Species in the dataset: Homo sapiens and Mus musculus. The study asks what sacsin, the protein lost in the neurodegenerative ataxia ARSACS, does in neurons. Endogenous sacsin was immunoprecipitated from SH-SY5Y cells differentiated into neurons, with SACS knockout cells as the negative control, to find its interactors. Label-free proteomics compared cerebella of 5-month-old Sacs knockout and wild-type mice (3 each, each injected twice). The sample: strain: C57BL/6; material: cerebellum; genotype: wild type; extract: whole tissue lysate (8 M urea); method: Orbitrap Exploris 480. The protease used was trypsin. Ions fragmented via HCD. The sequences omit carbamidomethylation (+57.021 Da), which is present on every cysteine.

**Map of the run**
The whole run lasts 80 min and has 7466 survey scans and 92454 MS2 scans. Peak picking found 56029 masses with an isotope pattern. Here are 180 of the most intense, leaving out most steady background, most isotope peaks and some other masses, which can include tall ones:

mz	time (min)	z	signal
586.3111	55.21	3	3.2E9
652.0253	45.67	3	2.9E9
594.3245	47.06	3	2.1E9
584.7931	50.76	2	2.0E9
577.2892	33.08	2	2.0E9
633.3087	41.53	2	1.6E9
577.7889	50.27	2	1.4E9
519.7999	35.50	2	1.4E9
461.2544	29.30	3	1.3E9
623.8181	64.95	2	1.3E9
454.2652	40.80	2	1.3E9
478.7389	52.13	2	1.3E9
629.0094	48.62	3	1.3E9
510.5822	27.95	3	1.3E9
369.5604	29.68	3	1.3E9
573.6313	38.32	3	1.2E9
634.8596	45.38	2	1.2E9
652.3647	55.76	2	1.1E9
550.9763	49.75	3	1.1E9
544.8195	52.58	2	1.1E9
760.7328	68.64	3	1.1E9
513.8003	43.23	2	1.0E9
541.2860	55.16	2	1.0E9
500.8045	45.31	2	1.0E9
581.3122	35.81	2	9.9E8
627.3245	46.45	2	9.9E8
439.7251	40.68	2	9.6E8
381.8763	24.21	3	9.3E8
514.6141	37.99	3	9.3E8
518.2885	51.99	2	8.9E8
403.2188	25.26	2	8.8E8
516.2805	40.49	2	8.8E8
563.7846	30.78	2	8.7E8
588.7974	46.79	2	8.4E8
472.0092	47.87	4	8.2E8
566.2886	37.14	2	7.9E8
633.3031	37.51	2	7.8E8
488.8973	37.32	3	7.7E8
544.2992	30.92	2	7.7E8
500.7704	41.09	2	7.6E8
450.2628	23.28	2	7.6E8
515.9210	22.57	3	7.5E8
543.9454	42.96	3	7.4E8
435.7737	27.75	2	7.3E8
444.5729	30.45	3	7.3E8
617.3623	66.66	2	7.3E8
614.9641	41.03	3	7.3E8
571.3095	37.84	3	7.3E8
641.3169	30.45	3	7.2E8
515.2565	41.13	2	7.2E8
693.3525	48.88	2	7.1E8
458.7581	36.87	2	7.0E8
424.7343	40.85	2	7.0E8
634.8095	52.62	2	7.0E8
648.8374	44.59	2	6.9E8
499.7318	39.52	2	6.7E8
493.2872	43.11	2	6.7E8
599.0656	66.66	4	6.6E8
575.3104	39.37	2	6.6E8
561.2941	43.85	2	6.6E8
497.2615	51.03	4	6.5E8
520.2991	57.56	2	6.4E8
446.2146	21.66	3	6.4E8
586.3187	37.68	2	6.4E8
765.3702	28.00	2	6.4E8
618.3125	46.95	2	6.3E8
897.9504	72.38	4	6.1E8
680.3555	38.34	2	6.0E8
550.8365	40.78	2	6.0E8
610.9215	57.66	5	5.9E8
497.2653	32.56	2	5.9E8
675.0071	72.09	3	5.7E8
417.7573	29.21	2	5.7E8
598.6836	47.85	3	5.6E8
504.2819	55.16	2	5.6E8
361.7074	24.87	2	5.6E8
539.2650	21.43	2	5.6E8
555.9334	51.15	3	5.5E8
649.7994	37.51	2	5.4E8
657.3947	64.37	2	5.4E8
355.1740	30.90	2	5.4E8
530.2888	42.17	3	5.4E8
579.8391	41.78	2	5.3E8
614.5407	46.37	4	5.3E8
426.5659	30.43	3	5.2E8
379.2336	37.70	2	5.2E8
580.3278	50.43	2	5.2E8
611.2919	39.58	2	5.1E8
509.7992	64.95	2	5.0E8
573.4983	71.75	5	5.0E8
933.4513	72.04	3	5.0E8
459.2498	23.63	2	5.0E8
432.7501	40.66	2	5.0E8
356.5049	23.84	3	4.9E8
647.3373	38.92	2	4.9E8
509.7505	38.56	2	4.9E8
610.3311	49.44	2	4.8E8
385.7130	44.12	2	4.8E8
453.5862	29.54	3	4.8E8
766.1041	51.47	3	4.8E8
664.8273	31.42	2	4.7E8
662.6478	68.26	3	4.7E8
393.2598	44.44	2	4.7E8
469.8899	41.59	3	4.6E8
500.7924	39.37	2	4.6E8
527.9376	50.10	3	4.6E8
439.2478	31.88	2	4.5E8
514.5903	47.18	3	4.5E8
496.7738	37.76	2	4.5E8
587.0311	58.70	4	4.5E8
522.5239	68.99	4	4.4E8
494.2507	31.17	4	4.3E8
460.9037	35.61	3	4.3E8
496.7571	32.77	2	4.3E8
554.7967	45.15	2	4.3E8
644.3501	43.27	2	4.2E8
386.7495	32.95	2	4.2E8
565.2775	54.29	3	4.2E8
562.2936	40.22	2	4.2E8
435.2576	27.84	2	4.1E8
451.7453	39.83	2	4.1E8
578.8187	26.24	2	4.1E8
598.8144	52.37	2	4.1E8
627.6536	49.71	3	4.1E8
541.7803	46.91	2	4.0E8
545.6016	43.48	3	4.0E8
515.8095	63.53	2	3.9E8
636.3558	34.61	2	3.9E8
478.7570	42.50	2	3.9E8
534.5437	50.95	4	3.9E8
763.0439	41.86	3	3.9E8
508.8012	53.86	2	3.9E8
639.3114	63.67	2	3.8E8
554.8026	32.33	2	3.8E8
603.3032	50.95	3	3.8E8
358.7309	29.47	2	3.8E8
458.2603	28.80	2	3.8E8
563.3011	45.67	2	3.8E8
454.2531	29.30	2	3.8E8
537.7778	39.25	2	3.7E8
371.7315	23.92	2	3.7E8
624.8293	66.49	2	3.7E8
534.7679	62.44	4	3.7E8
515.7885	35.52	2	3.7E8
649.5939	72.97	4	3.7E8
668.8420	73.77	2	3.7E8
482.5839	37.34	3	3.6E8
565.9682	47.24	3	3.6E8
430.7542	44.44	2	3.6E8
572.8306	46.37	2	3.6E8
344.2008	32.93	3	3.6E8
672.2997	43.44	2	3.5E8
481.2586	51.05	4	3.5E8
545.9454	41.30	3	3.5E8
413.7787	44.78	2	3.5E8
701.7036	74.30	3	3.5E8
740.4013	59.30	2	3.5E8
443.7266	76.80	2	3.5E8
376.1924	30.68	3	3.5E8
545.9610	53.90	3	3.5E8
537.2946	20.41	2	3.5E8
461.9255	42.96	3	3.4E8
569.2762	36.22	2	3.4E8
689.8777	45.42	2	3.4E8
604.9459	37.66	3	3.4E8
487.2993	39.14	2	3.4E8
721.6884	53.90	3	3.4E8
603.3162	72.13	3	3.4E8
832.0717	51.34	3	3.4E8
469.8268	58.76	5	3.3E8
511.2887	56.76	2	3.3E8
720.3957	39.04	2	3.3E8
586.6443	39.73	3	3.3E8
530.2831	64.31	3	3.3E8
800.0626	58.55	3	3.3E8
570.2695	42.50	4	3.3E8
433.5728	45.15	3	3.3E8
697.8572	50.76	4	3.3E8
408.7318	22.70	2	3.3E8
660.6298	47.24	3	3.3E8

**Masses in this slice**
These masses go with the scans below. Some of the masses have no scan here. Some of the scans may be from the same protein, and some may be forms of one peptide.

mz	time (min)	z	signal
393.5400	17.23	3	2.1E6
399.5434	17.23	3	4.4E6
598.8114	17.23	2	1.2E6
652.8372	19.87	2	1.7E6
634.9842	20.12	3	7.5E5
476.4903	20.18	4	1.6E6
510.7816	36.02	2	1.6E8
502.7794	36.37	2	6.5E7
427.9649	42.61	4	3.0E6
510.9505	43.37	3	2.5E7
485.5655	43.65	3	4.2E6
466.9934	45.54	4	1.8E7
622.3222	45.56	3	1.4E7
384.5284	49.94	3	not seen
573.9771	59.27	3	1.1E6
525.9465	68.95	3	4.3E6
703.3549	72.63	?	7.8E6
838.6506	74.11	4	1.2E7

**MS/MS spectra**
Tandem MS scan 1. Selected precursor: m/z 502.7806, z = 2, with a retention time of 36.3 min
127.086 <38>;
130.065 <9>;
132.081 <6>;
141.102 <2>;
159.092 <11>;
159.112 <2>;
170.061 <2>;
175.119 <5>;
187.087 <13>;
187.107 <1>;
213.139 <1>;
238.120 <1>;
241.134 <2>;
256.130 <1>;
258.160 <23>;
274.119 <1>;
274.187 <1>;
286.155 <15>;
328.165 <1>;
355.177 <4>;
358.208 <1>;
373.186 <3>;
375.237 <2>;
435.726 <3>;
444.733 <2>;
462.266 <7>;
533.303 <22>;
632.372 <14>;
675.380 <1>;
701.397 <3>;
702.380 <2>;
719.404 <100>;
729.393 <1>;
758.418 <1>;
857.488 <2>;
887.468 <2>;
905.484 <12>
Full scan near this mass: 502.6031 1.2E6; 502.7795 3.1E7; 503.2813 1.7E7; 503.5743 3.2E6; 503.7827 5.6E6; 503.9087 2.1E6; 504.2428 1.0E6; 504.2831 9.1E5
Assigned peaks:
- y1, 175.119
- y2, 274.187
- y3, 375.237
- y4, 462.266
- y5, 533.303
- y6, 632.372
- y7, 719.404
- y8, 905.484
- b2, 286.155
- b3, 373.186
- y3-NH3, 358.208
- y7-H2O, 701.397
- y7-NH3, 702.380
- y8-H2O, 887.468
- y8-NH3++, 444.733
- b3-H2O, 355.177
- a2, 258.160
- int. SV-CO, 159.112
- int. SV, 187.107
- int. WS, 274.119
- W immonium, 159.092
Best match: VWSVASTVR - confident, 99%
Source protein: Cell adhesion molecule 4 (Cadm4, Q8R464)

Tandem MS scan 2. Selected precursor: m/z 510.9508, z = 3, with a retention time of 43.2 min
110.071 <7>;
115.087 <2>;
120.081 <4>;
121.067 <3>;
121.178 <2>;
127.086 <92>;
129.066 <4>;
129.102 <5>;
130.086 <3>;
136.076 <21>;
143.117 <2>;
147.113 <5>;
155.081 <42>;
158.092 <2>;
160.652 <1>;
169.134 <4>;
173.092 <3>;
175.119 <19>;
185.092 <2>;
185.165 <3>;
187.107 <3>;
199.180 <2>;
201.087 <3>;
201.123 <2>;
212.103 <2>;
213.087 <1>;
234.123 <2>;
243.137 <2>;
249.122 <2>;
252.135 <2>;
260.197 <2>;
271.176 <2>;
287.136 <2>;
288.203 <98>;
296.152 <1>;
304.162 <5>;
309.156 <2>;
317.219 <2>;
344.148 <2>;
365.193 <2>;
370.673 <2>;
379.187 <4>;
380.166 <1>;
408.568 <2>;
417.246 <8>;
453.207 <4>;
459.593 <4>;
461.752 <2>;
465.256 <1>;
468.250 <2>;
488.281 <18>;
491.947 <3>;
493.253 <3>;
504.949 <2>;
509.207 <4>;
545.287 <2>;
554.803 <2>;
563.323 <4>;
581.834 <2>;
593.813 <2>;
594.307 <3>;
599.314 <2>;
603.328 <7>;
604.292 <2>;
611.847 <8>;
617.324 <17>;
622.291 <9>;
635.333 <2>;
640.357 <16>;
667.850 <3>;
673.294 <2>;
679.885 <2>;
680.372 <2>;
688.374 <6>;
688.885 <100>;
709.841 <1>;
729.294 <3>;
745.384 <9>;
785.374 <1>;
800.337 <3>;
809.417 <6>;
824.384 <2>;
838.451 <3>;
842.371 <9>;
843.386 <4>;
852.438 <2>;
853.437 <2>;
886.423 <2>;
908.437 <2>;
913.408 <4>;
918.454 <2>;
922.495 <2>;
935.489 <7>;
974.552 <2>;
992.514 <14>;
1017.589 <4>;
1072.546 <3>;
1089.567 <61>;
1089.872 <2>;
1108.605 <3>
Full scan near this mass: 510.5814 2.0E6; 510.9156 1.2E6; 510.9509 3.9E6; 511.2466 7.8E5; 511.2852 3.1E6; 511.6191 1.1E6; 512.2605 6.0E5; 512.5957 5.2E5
Assigned peaks:
- y1, 175.119
- y2, 288.203
- y10++, 563.323
- y11++, 611.847
- y12++, 640.357
- y13++, 688.885
- y13+++, 459.593
- y14+++, 491.947
- b2, 155.081
- b3, 252.135
- b4, 309.156
- y1-NH3, 158.092
- y2-NH3, 271.176
- y10-NH3, 1108.605
- y10-NH3++, 554.803
- y13-H2O++, 679.885
- y13-NH3++, 680.372
- b3-H2O, 234.123
- a2, 127.086
- precursor-H2O+++, 504.949
- int. PGG, 212.103
Best match: GPPGPPGGLRIEDIR - probable, 90%
Source protein: Contactin-1 (Cntn1, P12960)

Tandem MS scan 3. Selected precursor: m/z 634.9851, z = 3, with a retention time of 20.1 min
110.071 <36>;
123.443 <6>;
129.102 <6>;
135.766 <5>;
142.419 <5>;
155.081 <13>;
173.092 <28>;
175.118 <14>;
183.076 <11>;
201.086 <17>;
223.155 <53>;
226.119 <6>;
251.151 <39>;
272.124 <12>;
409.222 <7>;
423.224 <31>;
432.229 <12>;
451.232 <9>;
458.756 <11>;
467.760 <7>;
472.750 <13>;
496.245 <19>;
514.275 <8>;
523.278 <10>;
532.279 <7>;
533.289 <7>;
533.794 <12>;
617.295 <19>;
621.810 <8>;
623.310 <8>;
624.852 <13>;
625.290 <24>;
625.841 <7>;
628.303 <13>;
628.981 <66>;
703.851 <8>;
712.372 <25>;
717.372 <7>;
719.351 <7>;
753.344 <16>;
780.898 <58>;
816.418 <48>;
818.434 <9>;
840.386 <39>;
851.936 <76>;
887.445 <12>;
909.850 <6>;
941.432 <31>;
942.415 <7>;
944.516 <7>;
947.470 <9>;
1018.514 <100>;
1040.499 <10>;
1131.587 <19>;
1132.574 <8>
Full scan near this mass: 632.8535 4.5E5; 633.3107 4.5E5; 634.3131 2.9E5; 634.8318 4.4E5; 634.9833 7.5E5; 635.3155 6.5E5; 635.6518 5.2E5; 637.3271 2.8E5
Assigned peaks:
- y1, 175.118
- y4, 496.245
- y5, 625.290
- y6, 753.344
- y7, 840.386
- y8, 941.432
- y9, 1040.499
- y12++, 712.372
- y13++, 780.898
- y14++, 816.418
- y15++, 851.936
- y16++, 887.445
- b2, 201.086
- b3, 272.124
- b8++, 432.229
- b10++, 532.279
- y12-NH3++, 703.851
- b2-H2O, 183.076
- b7-H2O, 717.372
- b8-H2O++, 423.224
- b9-H2O, 944.516
- b9-H2O++, 472.750
- b10-H2O++, 523.278
- b11-H2O, 1132.574
- a2, 173.092
- precursor-H2O+++, 628.981
- H immonium, 110.071
Best match: EAAAHRVQVTSQEYSAR - confident, 99%
Source protein: Contactin-1 (Cntn1, P12960)

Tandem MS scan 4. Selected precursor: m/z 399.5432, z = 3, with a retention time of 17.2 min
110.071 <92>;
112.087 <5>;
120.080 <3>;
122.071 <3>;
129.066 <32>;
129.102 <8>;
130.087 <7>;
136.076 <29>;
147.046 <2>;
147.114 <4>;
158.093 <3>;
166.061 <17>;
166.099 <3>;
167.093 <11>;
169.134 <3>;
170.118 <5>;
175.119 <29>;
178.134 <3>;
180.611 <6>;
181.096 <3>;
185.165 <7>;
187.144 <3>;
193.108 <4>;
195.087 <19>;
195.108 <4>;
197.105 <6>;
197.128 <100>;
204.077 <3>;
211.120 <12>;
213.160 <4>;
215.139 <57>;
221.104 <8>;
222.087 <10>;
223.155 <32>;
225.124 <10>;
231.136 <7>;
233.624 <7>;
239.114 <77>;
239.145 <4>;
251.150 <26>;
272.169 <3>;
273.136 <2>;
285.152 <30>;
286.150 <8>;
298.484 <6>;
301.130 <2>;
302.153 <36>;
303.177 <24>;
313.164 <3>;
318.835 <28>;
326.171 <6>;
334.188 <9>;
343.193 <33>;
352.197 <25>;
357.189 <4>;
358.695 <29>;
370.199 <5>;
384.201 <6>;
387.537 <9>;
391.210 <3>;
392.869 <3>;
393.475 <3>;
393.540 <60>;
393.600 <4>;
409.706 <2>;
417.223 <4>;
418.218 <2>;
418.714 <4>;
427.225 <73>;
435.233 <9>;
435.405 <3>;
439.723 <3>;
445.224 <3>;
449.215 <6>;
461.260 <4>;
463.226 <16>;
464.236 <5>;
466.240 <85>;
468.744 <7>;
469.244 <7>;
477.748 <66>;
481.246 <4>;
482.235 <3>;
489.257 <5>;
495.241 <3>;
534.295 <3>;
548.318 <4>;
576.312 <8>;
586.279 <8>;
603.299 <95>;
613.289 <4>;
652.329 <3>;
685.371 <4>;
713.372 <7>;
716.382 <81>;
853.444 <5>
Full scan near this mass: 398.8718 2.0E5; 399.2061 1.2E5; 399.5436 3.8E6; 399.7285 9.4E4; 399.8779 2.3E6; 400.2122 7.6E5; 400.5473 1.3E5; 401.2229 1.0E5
Assigned peaks:
- y1, 175.119
- y2, 303.177
- y3, 466.240
- y3++, 233.624
- y4, 603.299
- y4++, 302.153
- y5, 716.382
- y5++, 358.695
- y6, 853.444
- y6++, 427.225
- y6+++, 285.152
- y7++, 477.748
- y7+++, 318.835
- y8++, 534.295
- y1-NH3, 158.093
- y2-NH3, 286.150
- y3-NH3, 449.215
- y4-NH3, 586.279
- y6-NH3++, 418.714
- y7-H2O++, 468.744
- b2-H2O, 225.124
- b3-H2O, 326.171
- b4-H2O, 463.226
- b5-H2O, 576.312
- b6-H2O, 713.372
- b6-H2O++, 357.189
- a2, 215.139
- precursor-H2O+++, 393.540
- int. TH-CO, 211.120
- int. TH-H2O, 221.104
- int. HI-CO, 223.155
- int. TH, 239.114
- int. HI, 251.150
- int. HY-CO, 273.136
- int. HY, 301.130
- int. ITH-H2O, 334.188
- int. ITH, 352.197
- int. THIH, 489.257
- H immonium, 110.071
- R-NH3 immonium, 112.087
- Y immonium, 136.076
- y7-H2O++ M+1, 469.244
Best match: EITHIHYQR - confident, 99%
Source protein: Contactin-1 (Cntn1, P12960)

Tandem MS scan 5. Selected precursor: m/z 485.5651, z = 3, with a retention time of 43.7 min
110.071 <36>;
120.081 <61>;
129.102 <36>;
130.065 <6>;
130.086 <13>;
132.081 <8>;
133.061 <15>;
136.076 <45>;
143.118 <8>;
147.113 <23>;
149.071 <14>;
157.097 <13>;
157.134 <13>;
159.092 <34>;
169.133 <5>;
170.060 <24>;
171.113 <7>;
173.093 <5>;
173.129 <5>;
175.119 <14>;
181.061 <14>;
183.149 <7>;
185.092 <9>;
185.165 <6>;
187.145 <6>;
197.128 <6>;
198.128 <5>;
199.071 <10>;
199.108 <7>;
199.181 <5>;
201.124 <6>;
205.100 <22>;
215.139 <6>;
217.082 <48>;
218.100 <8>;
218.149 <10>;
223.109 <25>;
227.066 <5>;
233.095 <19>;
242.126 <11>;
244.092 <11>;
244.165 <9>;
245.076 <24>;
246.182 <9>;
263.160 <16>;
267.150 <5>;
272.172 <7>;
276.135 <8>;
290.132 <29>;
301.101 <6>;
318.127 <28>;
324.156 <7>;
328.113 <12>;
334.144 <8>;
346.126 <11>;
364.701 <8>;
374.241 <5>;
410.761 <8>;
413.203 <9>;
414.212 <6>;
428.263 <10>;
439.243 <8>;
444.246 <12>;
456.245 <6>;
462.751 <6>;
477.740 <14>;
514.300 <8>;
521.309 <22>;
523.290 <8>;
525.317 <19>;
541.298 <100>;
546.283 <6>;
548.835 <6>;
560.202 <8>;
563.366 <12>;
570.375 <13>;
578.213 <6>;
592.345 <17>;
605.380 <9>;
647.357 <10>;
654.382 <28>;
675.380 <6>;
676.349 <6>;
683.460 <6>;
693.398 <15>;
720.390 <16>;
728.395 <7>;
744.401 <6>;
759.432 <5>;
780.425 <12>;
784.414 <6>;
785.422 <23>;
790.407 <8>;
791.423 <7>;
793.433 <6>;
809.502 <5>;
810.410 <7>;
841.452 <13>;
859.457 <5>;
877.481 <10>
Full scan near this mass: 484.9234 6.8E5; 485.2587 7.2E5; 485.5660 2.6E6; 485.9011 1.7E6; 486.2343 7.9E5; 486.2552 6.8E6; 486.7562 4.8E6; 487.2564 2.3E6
Assigned peaks:
- y1, 147.113
- y2, 246.182
- y3, 374.241
- y4, 521.309
- y5, 592.345
- y6, 693.398
- y7, 780.425
- y8, 877.481
- y8++, 439.243
- b2, 245.076
- b3, 346.126
- b5, 578.213
- y1-H2O, 129.102
- y1-NH3, 130.086
- y6-H2O, 675.380
- y10-H2O++, 546.283
- b2-H2O, 227.066
- b3-H2O, 328.113
- b5-H2O, 560.202
- a2, 217.082
- a3, 318.127
- int. TMT, 334.144
- F immonium, 120.081
Best match: DETMTPSTAFQVK - confident, 99%
Source protein: Contactin-1 (Cntn1, P12960)
Probable second peptide in the scan: WMIPPEAK [z=2] - y2 218.149, y4 444.246, y5 541.298, y6 654.382, y7 785.422

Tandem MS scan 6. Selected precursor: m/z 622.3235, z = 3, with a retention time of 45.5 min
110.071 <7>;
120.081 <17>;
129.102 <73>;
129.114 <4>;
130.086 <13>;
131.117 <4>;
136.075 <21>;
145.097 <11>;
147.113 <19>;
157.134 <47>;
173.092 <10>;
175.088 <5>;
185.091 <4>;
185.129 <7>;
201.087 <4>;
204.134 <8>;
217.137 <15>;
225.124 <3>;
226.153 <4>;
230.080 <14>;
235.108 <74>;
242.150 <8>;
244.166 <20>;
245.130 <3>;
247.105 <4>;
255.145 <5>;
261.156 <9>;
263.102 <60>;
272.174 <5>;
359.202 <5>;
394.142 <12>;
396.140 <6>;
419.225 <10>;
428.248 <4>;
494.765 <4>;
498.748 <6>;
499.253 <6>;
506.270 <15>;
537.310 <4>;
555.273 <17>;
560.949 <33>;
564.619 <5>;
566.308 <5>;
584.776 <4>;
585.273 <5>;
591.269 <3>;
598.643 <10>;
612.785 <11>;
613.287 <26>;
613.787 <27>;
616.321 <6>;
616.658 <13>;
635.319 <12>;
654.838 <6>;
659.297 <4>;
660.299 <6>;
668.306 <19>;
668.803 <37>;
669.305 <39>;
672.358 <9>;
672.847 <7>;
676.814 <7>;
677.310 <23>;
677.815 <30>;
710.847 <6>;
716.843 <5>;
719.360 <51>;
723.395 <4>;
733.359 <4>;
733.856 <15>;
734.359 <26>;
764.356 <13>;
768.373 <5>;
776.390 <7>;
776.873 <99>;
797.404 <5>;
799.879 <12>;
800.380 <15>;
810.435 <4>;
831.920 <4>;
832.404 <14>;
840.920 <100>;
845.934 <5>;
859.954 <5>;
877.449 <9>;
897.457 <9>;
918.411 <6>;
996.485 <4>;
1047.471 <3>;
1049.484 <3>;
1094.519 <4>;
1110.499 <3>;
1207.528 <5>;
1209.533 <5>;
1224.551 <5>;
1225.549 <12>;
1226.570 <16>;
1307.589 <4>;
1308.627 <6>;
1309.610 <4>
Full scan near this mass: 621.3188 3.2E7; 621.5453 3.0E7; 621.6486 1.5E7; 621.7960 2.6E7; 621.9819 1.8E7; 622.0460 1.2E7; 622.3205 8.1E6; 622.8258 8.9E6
Assigned peaks:
- y2, 272.174
- y3, 359.202
- y4, 506.270
- y5, 635.319
- y6, 764.356
- y7, 877.449
- y10++, 654.838
- y11++, 719.360
- y12++, 776.873
- y13++, 840.920
- y13+++, 560.949
- y14++, 897.457
- y14+++, 598.643
- b2, 185.129
- b4, 428.248
- b8++, 494.765
- b13++, 797.404
- b14++, 845.934
- y2-NH3, 255.145
- y4-NH3++, 245.130
- y11-NH3++, 710.847
- y12-NH3++, 768.373
- y13-H2O++, 831.920
- y13-NH3++, 832.404
- a2, 157.134
- precursor-H2O+++, 616.321
- precursor-NH3+++, 616.658
- F immonium, 120.081
- R immonium, 129.114
Best match: ALKDERFQLEEFSPR - confident, 99%
Source protein: Cell adhesion molecule 4 (Cadm4, Q8R464)

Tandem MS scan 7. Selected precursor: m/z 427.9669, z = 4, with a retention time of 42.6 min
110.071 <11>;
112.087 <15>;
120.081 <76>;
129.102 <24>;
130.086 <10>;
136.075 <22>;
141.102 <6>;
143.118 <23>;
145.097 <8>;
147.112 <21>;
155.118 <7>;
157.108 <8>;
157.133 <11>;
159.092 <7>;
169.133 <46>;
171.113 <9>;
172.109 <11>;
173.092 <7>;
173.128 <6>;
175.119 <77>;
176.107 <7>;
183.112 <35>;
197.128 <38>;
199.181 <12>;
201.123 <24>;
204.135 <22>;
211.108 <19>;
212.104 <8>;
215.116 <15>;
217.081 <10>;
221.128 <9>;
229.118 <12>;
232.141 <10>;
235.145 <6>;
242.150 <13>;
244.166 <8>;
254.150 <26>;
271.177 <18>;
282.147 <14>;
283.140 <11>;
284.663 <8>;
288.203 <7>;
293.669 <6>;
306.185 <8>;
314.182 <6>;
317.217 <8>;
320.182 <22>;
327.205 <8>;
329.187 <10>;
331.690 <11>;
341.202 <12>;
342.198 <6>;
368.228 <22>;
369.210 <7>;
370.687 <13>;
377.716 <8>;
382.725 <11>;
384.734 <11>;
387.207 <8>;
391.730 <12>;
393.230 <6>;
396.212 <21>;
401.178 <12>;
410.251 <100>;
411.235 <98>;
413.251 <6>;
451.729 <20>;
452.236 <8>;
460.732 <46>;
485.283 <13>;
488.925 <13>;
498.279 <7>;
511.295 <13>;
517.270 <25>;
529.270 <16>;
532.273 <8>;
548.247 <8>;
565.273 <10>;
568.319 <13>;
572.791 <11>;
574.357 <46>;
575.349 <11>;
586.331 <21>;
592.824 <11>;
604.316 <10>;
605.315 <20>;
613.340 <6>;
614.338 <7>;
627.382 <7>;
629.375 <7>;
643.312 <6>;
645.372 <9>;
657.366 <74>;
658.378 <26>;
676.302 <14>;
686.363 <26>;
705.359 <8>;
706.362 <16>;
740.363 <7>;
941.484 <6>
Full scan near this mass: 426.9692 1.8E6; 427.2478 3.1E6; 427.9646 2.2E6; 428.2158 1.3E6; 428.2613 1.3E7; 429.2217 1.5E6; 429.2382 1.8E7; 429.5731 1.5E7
Assigned peaks:
- y1, 175.119
- y5++, 331.690
- y6++, 396.212
- y7++, 460.732
- y8++, 517.270
- y11+++, 488.925
- b3, 401.178
- b4, 548.247
- b5, 676.302
- y1-H2O, 157.108
- y4-NH3, 498.279
- y6-H2O++, 387.207
- y7-H2O++, 451.729
- y9-NH3++, 572.791
- a2, 217.081
- R-NH3 immonium, 112.087
- F immonium, 120.081
Best match: DERFQLEEFSPRR - confident, 99%
Source protein: Cell adhesion molecule 4 (Cadm4, Q8R464)

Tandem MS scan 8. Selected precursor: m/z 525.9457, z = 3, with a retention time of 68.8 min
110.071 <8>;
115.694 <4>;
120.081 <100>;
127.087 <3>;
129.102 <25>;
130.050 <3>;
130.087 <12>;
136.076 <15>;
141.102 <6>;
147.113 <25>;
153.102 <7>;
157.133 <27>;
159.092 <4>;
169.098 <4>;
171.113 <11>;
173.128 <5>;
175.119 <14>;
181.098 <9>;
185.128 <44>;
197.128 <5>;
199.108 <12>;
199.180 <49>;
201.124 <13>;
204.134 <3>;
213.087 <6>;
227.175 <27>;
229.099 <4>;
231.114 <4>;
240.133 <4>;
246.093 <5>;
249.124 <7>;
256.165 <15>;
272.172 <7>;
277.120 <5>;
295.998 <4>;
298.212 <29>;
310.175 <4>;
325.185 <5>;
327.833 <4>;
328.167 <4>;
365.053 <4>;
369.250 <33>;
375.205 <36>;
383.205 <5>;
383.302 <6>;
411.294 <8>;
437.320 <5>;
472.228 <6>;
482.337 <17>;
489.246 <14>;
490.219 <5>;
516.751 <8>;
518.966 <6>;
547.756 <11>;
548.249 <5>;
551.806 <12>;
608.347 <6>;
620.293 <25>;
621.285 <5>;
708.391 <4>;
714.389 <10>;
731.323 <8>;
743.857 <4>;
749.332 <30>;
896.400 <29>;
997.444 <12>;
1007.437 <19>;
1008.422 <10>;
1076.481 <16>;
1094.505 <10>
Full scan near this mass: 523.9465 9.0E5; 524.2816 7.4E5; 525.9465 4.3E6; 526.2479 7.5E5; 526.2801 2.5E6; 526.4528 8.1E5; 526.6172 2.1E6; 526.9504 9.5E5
Assigned peaks:
- y1, 147.113
- y3, 375.205
- y4, 489.246
- y5, 620.293
- y6, 749.332
- y7, 896.400
- y8, 997.444
- y9, 1094.505
- y9++, 547.756
- b2, 227.175
- b3, 298.212
- b4, 411.294
- b5, 482.337
- y1-H2O, 129.102
- y1-NH3, 130.087
- y4-NH3, 472.228
- y6-H2O, 731.323
- y8-H2O++, 490.219
- y9-H2O, 1076.481
- a2, 199.180
- a4, 383.302
- int. AP-CO, 141.102
- int. LA-CO, 157.133
- int. AP, 169.098
- int. PT-CO, 171.113
- int. PT-H2O, 181.098
- int. LA, 185.128
- int. PT, 199.108
- int. PM, 229.099
- int. TF-H2O, 231.114
- int. MN, 246.093
- int. TF, 249.124
- int. ALA, 256.165
- int. FE, 277.120
- int. LALA, 369.250
- F immonium, 120.081
Best match: ILALAPTFEMNPMK - confident, 99%
Source protein: Contactin-1 (Cntn1, P12960)

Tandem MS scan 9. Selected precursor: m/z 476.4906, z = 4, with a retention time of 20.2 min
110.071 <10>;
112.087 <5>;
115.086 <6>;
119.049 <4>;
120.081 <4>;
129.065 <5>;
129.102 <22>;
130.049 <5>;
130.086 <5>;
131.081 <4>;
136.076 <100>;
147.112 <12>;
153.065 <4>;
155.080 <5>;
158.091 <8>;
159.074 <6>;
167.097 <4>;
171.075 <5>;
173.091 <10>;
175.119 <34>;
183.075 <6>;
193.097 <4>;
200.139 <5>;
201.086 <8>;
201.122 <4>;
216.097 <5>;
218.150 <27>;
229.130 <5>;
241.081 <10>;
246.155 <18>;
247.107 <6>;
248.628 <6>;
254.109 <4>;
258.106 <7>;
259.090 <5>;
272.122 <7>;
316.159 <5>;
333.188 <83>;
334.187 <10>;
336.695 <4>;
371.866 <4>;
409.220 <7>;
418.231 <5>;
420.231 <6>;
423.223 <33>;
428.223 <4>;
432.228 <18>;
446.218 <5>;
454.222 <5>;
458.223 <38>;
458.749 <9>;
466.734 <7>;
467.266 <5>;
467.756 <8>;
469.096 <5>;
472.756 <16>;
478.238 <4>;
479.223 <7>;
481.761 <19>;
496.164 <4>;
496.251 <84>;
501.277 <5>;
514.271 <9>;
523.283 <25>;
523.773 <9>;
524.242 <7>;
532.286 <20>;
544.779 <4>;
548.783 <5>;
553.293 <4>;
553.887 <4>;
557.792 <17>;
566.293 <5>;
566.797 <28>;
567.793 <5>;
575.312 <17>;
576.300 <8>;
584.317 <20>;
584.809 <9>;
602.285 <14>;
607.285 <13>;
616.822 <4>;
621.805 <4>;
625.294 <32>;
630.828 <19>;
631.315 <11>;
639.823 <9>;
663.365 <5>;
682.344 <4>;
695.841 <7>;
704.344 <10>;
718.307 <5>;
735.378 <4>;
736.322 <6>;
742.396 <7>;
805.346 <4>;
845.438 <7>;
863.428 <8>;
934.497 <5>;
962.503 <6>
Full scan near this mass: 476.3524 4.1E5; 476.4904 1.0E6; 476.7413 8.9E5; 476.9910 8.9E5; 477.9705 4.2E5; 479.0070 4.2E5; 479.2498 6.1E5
The same neutral mass as scan 3, at another charge and at about the same time. Recurring here: scan 3's b2, b3, b8++, b10++, y1, y4 and y5.
Assigned peaks:
- y1, 175.119
- y2, 246.155
- y3, 333.188
- y3++, 167.097
- y4, 496.251
- y4++, 248.628
- y5, 625.294
- b2, 201.086
- b3, 272.122
- b7, 735.378
- b8++, 432.228
- b9, 962.503
- b9++, 481.761
- b10++, 532.286
- b12++, 639.823
- b13++, 704.344
- y1-NH3, 158.091
- y2-NH3, 229.130
- y3-NH3, 316.159
- y4-H2O, 478.238
- y4-NH3, 479.223
- y5-H2O, 607.285
- y6-NH3, 736.322
- b2-H2O, 183.075
- b3-H2O, 254.109
- b8-H2O, 845.438
- b8-H2O++, 423.223
- b9-H2O++, 472.756
- b10-H2O++, 523.283
- b10-NH3++, 523.773
- b11-H2O++, 566.797
- b12-H2O++, 630.828
- b12-NH3++, 631.315
- b13-NH3++, 695.841
- a2, 173.091
- int. SA-CO, 131.081
- int. SA, 159.074
- int. VT, 201.122
- int. SQ, 216.097
- int. QE, 258.106
- H immonium, 110.071
- R-NH3 immonium, 112.087
- Y immonium, 136.076
Best match: EAAAHRVQVTSQEYSAR - confident, 99%
Source protein: Contactin-1 (Cntn1, P12960)

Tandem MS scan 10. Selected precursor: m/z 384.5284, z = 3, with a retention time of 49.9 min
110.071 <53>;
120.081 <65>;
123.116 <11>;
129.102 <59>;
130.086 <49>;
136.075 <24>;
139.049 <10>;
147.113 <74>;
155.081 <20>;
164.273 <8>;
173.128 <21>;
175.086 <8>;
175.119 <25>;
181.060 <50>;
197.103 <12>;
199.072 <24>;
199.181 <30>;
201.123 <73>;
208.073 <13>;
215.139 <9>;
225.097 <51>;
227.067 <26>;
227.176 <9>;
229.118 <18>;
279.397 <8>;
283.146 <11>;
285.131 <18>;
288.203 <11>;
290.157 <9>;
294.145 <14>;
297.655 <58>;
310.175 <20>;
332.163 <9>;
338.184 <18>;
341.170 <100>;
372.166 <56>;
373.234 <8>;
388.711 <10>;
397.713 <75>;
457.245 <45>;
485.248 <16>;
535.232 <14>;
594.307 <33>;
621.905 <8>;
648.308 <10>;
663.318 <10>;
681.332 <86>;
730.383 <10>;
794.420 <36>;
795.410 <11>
Assigned peaks:
- y1, 147.113
- y2, 310.175
- y3, 457.245
- y4, 594.307
- y4++, 297.655
- y5, 681.332
- y5++, 341.170
- y6, 794.420
- y6++, 397.713
- y1-H2O, 129.102
- y1-NH3, 130.086
- y5-H2O, 663.318
- y5-H2O++, 332.163
- y6-H2O++, 388.711
- b2-H2O, 227.067
- int. LS-CO, 173.128
- int. SH-CO, 197.103
- int. LL-CO, 199.181
- int. LS, 201.123
- int. SH, 225.097
- int. LL, 227.176
- int. DL, 229.118
- int. LSH, 338.184
- int. SHF, 372.166
- int. LSHF, 485.248
- int. SHFY, 535.232
- H immonium, 110.071
- F immonium, 120.081
- Y immonium, 136.075
Best match: EDLLSHFYK - confident, 99%
Source protein: Acyl-CoA:lysophosphatidylglycerol acyltransferase 1 (Lpgat1, Q91YX5)

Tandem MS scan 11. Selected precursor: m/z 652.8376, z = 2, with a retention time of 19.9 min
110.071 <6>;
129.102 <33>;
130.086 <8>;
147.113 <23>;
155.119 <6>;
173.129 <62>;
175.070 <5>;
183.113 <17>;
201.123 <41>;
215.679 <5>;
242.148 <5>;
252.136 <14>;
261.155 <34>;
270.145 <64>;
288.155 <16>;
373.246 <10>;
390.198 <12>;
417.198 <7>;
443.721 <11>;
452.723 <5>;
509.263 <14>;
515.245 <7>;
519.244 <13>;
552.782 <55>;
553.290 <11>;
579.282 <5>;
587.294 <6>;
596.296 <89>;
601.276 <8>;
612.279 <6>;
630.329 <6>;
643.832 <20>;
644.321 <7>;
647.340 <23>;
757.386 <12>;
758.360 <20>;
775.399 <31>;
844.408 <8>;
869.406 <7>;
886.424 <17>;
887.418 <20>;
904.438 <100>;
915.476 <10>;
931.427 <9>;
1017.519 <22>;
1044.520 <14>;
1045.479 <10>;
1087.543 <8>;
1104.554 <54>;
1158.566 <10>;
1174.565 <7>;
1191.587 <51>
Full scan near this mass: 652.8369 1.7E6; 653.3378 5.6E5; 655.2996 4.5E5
Assigned peaks:
- y1, 147.113
- y2, 261.155
- y3, 390.198
- y4, 519.244
- y5, 647.340
- y6, 775.399
- y7, 904.438
- y7++, 452.723
- y8, 1017.519
- y8++, 509.263
- y9, 1104.554
- y9++, 552.782
- y10, 1191.587
- y10++, 596.296
- b2, 201.123
- b3, 288.155
- b8, 915.476
- b9, 1044.520
- b10, 1158.566
- y1-H2O, 129.102
- y1-NH3, 130.086
- y6-H2O, 757.386
- y6-NH3, 758.360
- y7-H2O, 886.424
- y7-NH3, 887.418
- y7-H2O++, 443.721
- y10-NH3, 1174.565
- y10-H2O++, 587.294
- b2-H2O, 183.113
- b3-H2O, 270.145
- a2, 173.129
- precursor-H2O++, 643.832
- precursor-NH3++, 644.321
- int. SS, 175.070
- int. SSIE, 417.198
- int. EQKE, 515.245
Best match: ISSIEQKEENK - confident, 99%
Source protein: 14-3-3 protein epsilon (Ywhae, P62259)

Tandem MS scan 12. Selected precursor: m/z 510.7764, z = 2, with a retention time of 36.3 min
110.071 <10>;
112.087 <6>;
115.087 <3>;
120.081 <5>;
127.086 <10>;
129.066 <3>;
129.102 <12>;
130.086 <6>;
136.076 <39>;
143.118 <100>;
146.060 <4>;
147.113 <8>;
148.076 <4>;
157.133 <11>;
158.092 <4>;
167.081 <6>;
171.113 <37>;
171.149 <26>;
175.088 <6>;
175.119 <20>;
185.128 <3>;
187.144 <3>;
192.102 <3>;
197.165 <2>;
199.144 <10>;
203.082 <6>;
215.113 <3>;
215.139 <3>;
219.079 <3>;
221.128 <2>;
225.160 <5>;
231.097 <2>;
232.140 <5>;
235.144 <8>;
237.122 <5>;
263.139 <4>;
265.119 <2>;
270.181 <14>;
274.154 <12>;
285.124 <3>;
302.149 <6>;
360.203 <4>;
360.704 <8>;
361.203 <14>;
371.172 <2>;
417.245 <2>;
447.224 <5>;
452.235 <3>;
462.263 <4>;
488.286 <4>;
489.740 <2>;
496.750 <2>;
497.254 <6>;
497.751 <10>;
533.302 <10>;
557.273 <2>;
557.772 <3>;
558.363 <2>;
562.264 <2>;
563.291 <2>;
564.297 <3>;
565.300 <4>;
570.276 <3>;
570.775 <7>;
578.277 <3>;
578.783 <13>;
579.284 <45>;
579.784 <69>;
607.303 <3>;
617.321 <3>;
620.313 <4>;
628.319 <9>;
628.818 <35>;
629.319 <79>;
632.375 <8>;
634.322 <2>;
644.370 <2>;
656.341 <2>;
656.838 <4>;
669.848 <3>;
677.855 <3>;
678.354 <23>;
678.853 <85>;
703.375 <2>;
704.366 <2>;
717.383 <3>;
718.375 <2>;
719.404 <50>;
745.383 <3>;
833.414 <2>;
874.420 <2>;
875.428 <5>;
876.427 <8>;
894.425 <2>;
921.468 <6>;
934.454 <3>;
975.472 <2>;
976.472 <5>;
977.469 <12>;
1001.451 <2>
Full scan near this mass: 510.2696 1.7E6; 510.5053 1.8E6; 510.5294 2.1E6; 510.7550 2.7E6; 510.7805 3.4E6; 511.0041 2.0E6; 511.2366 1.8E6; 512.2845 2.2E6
Assigned peaks:
- y1, 175.119
- y4, 462.263
- y5, 533.302
- y6, 632.375
- y7, 719.404
- y7++, 360.203
- y8, 921.468
- b2, 302.149
- y1-NH3, 158.092
- y8-H2O++, 452.235
- b3-H2O, 371.172
- b6-H2O, 628.319
- a2, 274.154
- R-NH3 immonium, 112.087
Best match: VW(+15.99)SVASTVR - possible, 40% or none of these - possible, 60%
Source protein: Cell adhesion molecule 4 (Cadm4, Q8R464), if the peptide is right

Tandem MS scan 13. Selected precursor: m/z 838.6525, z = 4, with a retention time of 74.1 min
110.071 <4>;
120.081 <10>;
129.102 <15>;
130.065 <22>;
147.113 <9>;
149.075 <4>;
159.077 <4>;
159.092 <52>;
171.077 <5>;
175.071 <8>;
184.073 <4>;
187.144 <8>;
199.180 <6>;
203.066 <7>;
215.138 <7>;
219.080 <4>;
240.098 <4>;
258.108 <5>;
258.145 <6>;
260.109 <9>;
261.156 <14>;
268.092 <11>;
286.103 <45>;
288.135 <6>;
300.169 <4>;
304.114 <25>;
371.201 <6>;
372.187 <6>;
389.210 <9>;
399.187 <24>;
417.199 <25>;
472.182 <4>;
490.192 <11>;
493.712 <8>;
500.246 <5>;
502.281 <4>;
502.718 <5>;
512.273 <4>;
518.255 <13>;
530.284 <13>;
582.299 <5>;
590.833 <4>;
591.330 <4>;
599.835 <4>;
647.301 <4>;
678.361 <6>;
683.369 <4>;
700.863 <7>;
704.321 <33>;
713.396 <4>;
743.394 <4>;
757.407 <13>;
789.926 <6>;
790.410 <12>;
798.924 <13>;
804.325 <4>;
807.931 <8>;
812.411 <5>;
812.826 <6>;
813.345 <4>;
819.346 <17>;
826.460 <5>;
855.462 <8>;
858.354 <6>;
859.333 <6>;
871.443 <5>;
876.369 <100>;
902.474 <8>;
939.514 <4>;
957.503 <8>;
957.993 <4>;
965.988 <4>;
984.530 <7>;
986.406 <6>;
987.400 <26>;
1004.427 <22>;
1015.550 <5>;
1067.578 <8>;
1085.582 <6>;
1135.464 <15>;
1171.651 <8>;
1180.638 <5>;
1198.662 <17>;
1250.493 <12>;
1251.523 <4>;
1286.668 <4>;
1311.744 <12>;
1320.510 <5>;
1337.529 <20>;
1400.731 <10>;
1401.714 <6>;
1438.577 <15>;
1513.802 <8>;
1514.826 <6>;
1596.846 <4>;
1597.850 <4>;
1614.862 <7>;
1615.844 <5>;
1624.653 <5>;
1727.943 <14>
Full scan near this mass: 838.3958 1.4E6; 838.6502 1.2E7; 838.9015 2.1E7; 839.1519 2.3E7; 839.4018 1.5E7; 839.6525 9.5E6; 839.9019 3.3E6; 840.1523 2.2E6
Assigned peaks:
- y1, 147.113
- y2, 261.156
- y3, 389.210
- y4, 518.255
- y5, 647.301
- y6, 704.321
- y7, 819.346
- y8, 876.369
- y9, 1004.427
- y9++, 502.718
- y10, 1135.464
- y11, 1250.493
- y12, 1337.529
- y13, 1438.577
- y14, 1624.653
- y14++, 812.826
- b2, 203.066
- b3, 304.114
- b4, 417.199
- b5, 530.284
- b9, 1015.550
- b10, 1171.651
- b11, 1286.668
- b12, 1400.731
- b12++, 700.863
- b13, 1513.802
- b13++, 757.407
- b14, 1614.862
- b14++, 807.931
- b15, 1727.943
- b16++, 957.503
- y1-H2O, 129.102
- y3-H2O, 371.201
- y3-NH3, 372.187
- y4-H2O, 500.246
- y8-H2O, 858.354
- y9-NH3, 987.400
- y9-H2O++, 493.712
- y12-NH3, 1320.510
- y14-NH3++, 804.325
- b3-H2O, 286.103
- b4-H2O, 399.187
- b5-H2O, 512.273
- b14-H2O, 1596.846
- b14-H2O++, 798.924
- b15-H2O++, 855.462
- a2, 175.071
- int. TL-CO, 187.144
- int. TL, 215.138
- int. EQ-H2O, 240.098
- int. EQ, 258.108
- int. WT, 288.135
- int. LW, 300.169
- int. WTSD, 490.192
- W immonium, 159.092
- b14-H2O M+1, 1597.850
Best match: DSTLIMQLLRDNLTLWTSDMQGDGEEQNK - confident, 99%
Source protein: 14-3-3 protein epsilon (Ywhae, P62259)

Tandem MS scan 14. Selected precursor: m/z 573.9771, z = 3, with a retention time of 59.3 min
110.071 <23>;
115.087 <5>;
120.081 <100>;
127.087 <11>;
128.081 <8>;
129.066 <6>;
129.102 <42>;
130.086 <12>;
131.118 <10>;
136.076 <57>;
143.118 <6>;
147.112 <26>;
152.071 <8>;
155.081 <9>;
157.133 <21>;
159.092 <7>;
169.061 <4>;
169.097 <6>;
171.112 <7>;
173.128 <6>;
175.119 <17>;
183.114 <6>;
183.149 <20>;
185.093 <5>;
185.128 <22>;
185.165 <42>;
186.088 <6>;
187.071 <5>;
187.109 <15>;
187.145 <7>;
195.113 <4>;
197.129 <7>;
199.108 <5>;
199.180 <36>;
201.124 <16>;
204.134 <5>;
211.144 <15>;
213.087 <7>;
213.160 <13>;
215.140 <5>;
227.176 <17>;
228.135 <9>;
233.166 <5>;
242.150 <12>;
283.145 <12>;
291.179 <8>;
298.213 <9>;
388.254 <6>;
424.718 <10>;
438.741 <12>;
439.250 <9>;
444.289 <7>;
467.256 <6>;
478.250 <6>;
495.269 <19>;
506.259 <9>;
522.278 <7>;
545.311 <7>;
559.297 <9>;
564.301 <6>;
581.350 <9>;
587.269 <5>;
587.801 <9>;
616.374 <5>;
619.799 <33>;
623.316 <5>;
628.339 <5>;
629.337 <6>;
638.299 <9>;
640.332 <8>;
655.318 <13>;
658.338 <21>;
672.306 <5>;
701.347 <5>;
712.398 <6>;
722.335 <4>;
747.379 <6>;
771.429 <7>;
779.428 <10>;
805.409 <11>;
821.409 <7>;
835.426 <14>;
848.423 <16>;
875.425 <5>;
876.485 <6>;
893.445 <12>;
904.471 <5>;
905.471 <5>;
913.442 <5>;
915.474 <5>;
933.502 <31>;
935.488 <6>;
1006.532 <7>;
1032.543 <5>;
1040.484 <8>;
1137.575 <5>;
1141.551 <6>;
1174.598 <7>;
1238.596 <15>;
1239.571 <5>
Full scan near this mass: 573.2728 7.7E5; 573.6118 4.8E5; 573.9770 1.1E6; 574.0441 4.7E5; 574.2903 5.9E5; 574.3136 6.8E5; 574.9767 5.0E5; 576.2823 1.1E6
Compared with scan 8, the neutral mass is about 144.09 Da heavier. Recurring here: scan 8's b2, b3 and y1. Shifted by that mass, divided by the ion's charge: that scan's y7 to 1040.484 (y8 here), y9 to 1238.596 (y10 here), y9++ to 619.799 (y10++ here).
Assigned peaks:
- y1, 147.112
- y8, 1040.484
- y10, 1238.596
- y10++, 619.799
- y11++, 655.318
- y13++, 747.379
- b2, 227.176
- b3, 298.213
- y1-H2O, 129.102
- y1-NH3, 130.086
- y3-NH3++, 195.113
- y10-CH4SO, 1174.598
- y10-CH4SO++, 587.801
- y11-CH4SO++, 623.316
- a2, 199.180
- F immonium, 120.081
Best match: ILALAPTFEM(+15.99)NPMKK - likely, 65% or ILALAPTFEMNPM(+15.99)KK - unlikely, 35%
Source protein: Contactin-1 (Cntn1, P12960)

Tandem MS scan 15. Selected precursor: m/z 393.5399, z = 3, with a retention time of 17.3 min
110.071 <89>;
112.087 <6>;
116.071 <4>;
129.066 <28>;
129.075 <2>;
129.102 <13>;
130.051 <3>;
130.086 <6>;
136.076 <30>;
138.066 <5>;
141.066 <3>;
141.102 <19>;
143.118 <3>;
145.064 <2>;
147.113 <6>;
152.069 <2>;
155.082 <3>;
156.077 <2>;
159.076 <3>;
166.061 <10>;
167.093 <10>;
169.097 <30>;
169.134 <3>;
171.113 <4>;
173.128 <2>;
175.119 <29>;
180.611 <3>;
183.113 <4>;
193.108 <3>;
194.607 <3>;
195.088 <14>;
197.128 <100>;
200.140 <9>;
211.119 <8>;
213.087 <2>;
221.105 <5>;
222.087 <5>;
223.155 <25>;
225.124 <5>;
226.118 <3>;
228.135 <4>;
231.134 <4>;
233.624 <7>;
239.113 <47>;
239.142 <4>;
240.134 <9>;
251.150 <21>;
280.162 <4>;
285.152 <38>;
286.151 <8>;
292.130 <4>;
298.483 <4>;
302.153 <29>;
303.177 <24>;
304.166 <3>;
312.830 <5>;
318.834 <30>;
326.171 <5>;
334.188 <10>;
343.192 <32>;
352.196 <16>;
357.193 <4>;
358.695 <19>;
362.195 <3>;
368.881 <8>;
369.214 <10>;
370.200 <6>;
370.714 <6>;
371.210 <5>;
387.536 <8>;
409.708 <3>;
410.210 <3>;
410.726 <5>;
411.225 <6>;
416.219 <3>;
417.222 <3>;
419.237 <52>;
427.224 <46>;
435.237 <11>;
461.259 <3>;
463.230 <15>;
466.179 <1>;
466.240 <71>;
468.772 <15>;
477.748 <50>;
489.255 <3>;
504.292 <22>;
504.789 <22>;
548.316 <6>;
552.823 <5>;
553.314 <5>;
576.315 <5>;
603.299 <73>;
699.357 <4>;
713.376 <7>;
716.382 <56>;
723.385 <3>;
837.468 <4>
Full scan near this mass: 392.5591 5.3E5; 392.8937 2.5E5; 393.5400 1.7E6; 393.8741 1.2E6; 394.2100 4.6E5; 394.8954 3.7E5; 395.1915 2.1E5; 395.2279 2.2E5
Relative to scan 4, the neutral mass is about 18.01 Da lighter. Shared peaks include scan 4's y4, y4++, y5, y5++, y6++, y6+++, y7++ and y7+++.
Assigned peaks:
- y1, 175.119
- y2, 303.177
- y3, 466.240
- y3++, 233.624
- y4, 603.299
- y4++, 302.153
- y5, 716.382
- y5++, 358.695
- y6++, 427.224
- y6+++, 285.152
- y7++, 477.748
- y7+++, 318.834
- b2, 225.124
- b3, 326.171
- b4, 463.230
- b5, 576.315
- b6, 713.376
- b6++, 357.193
- y2-NH3, 286.151
- y5-NH3, 699.357
- a2, 197.128
- a4, 435.237
- a5, 548.316
- precursor-H2O+++, 387.536
- int. TH-CO, 211.119
- int. TH-H2O, 221.105
- int. HI-CO, 223.155
- int. TH, 239.113
- int. HI, 251.150
- int. YQ, 292.130
- int. ITH-H2O, 334.188
- int. ITH, 352.196
- int. THIH, 489.255
- H immonium, 110.071
- R-NH3 immonium, 112.087
- Y immonium, 136.076
Best match: (-18.01)-EITHIHYQR - likely, 65% or none of these - unlikely, 35%
Source protein: Contactin-1 (Cntn1, P12960), if the peptide is right

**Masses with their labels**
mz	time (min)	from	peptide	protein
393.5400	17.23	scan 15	(-18.01)-EITHIHYQR (uncertain)	Cntn1, if the peptide is right
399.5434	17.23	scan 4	EITHIHYQR	Cntn1
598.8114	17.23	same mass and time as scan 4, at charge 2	EITHIHYQR	Cntn1
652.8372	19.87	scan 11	ISSIEQKEENK	Ywhae
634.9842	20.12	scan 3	EAAAHRVQVTSQEYSAR	Cntn1
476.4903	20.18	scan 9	EAAAHRVQVTSQEYSAR	Cntn1
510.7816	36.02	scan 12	VW(+15.99)SVASTVR (only a guess)	Cadm4, if the peptide is right
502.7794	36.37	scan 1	VWSVASTVR	Cadm4
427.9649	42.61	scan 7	DERFQLEEFSPRR	Cadm4
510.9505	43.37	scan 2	GPPGPPGGLRIEDIR	Cntn1
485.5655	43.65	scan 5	DETMTPSTAFQVK	Cntn1
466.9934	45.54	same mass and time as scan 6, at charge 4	ALKDERFQLEEFSPR	Cadm4
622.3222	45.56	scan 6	ALKDERFQLEEFSPR	Cadm4
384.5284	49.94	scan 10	EDLLSHFYK	Lpgat1
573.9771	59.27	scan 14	ILALAPTFEM(+15.99)NPMKK (site uncertain)	Cntn1
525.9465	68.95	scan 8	ILALAPTFEMNPMK	Cntn1
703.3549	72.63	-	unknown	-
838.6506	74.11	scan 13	DSTLIMQLLRDNLTLWTSDMQGDGEEQNK	Ywhae

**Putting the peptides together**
- Scans 1, 6 and 7: 3 peptides of Cell adhesion molecule 4 (Cadm4, Q8R464). These scans cover residues 71-86 and 177-185 of its 388 residues. Scan 12 may belong here too.
- Scans 2, 3, 4, 5, 8, 9 and 14: 6 peptides of Contactin-1 (Cntn1, P12960). These scans cover residues 408-422, 552-560, 604-618, 773-785 and 853-869 of its 1020 residues. Scan 15 may belong here too.
- Scans 11 and 13: 2 peptides of 14-3-3 protein epsilon (Ywhae, P62259). These scans cover residues 63-73 and 216-244 of its 255 residues.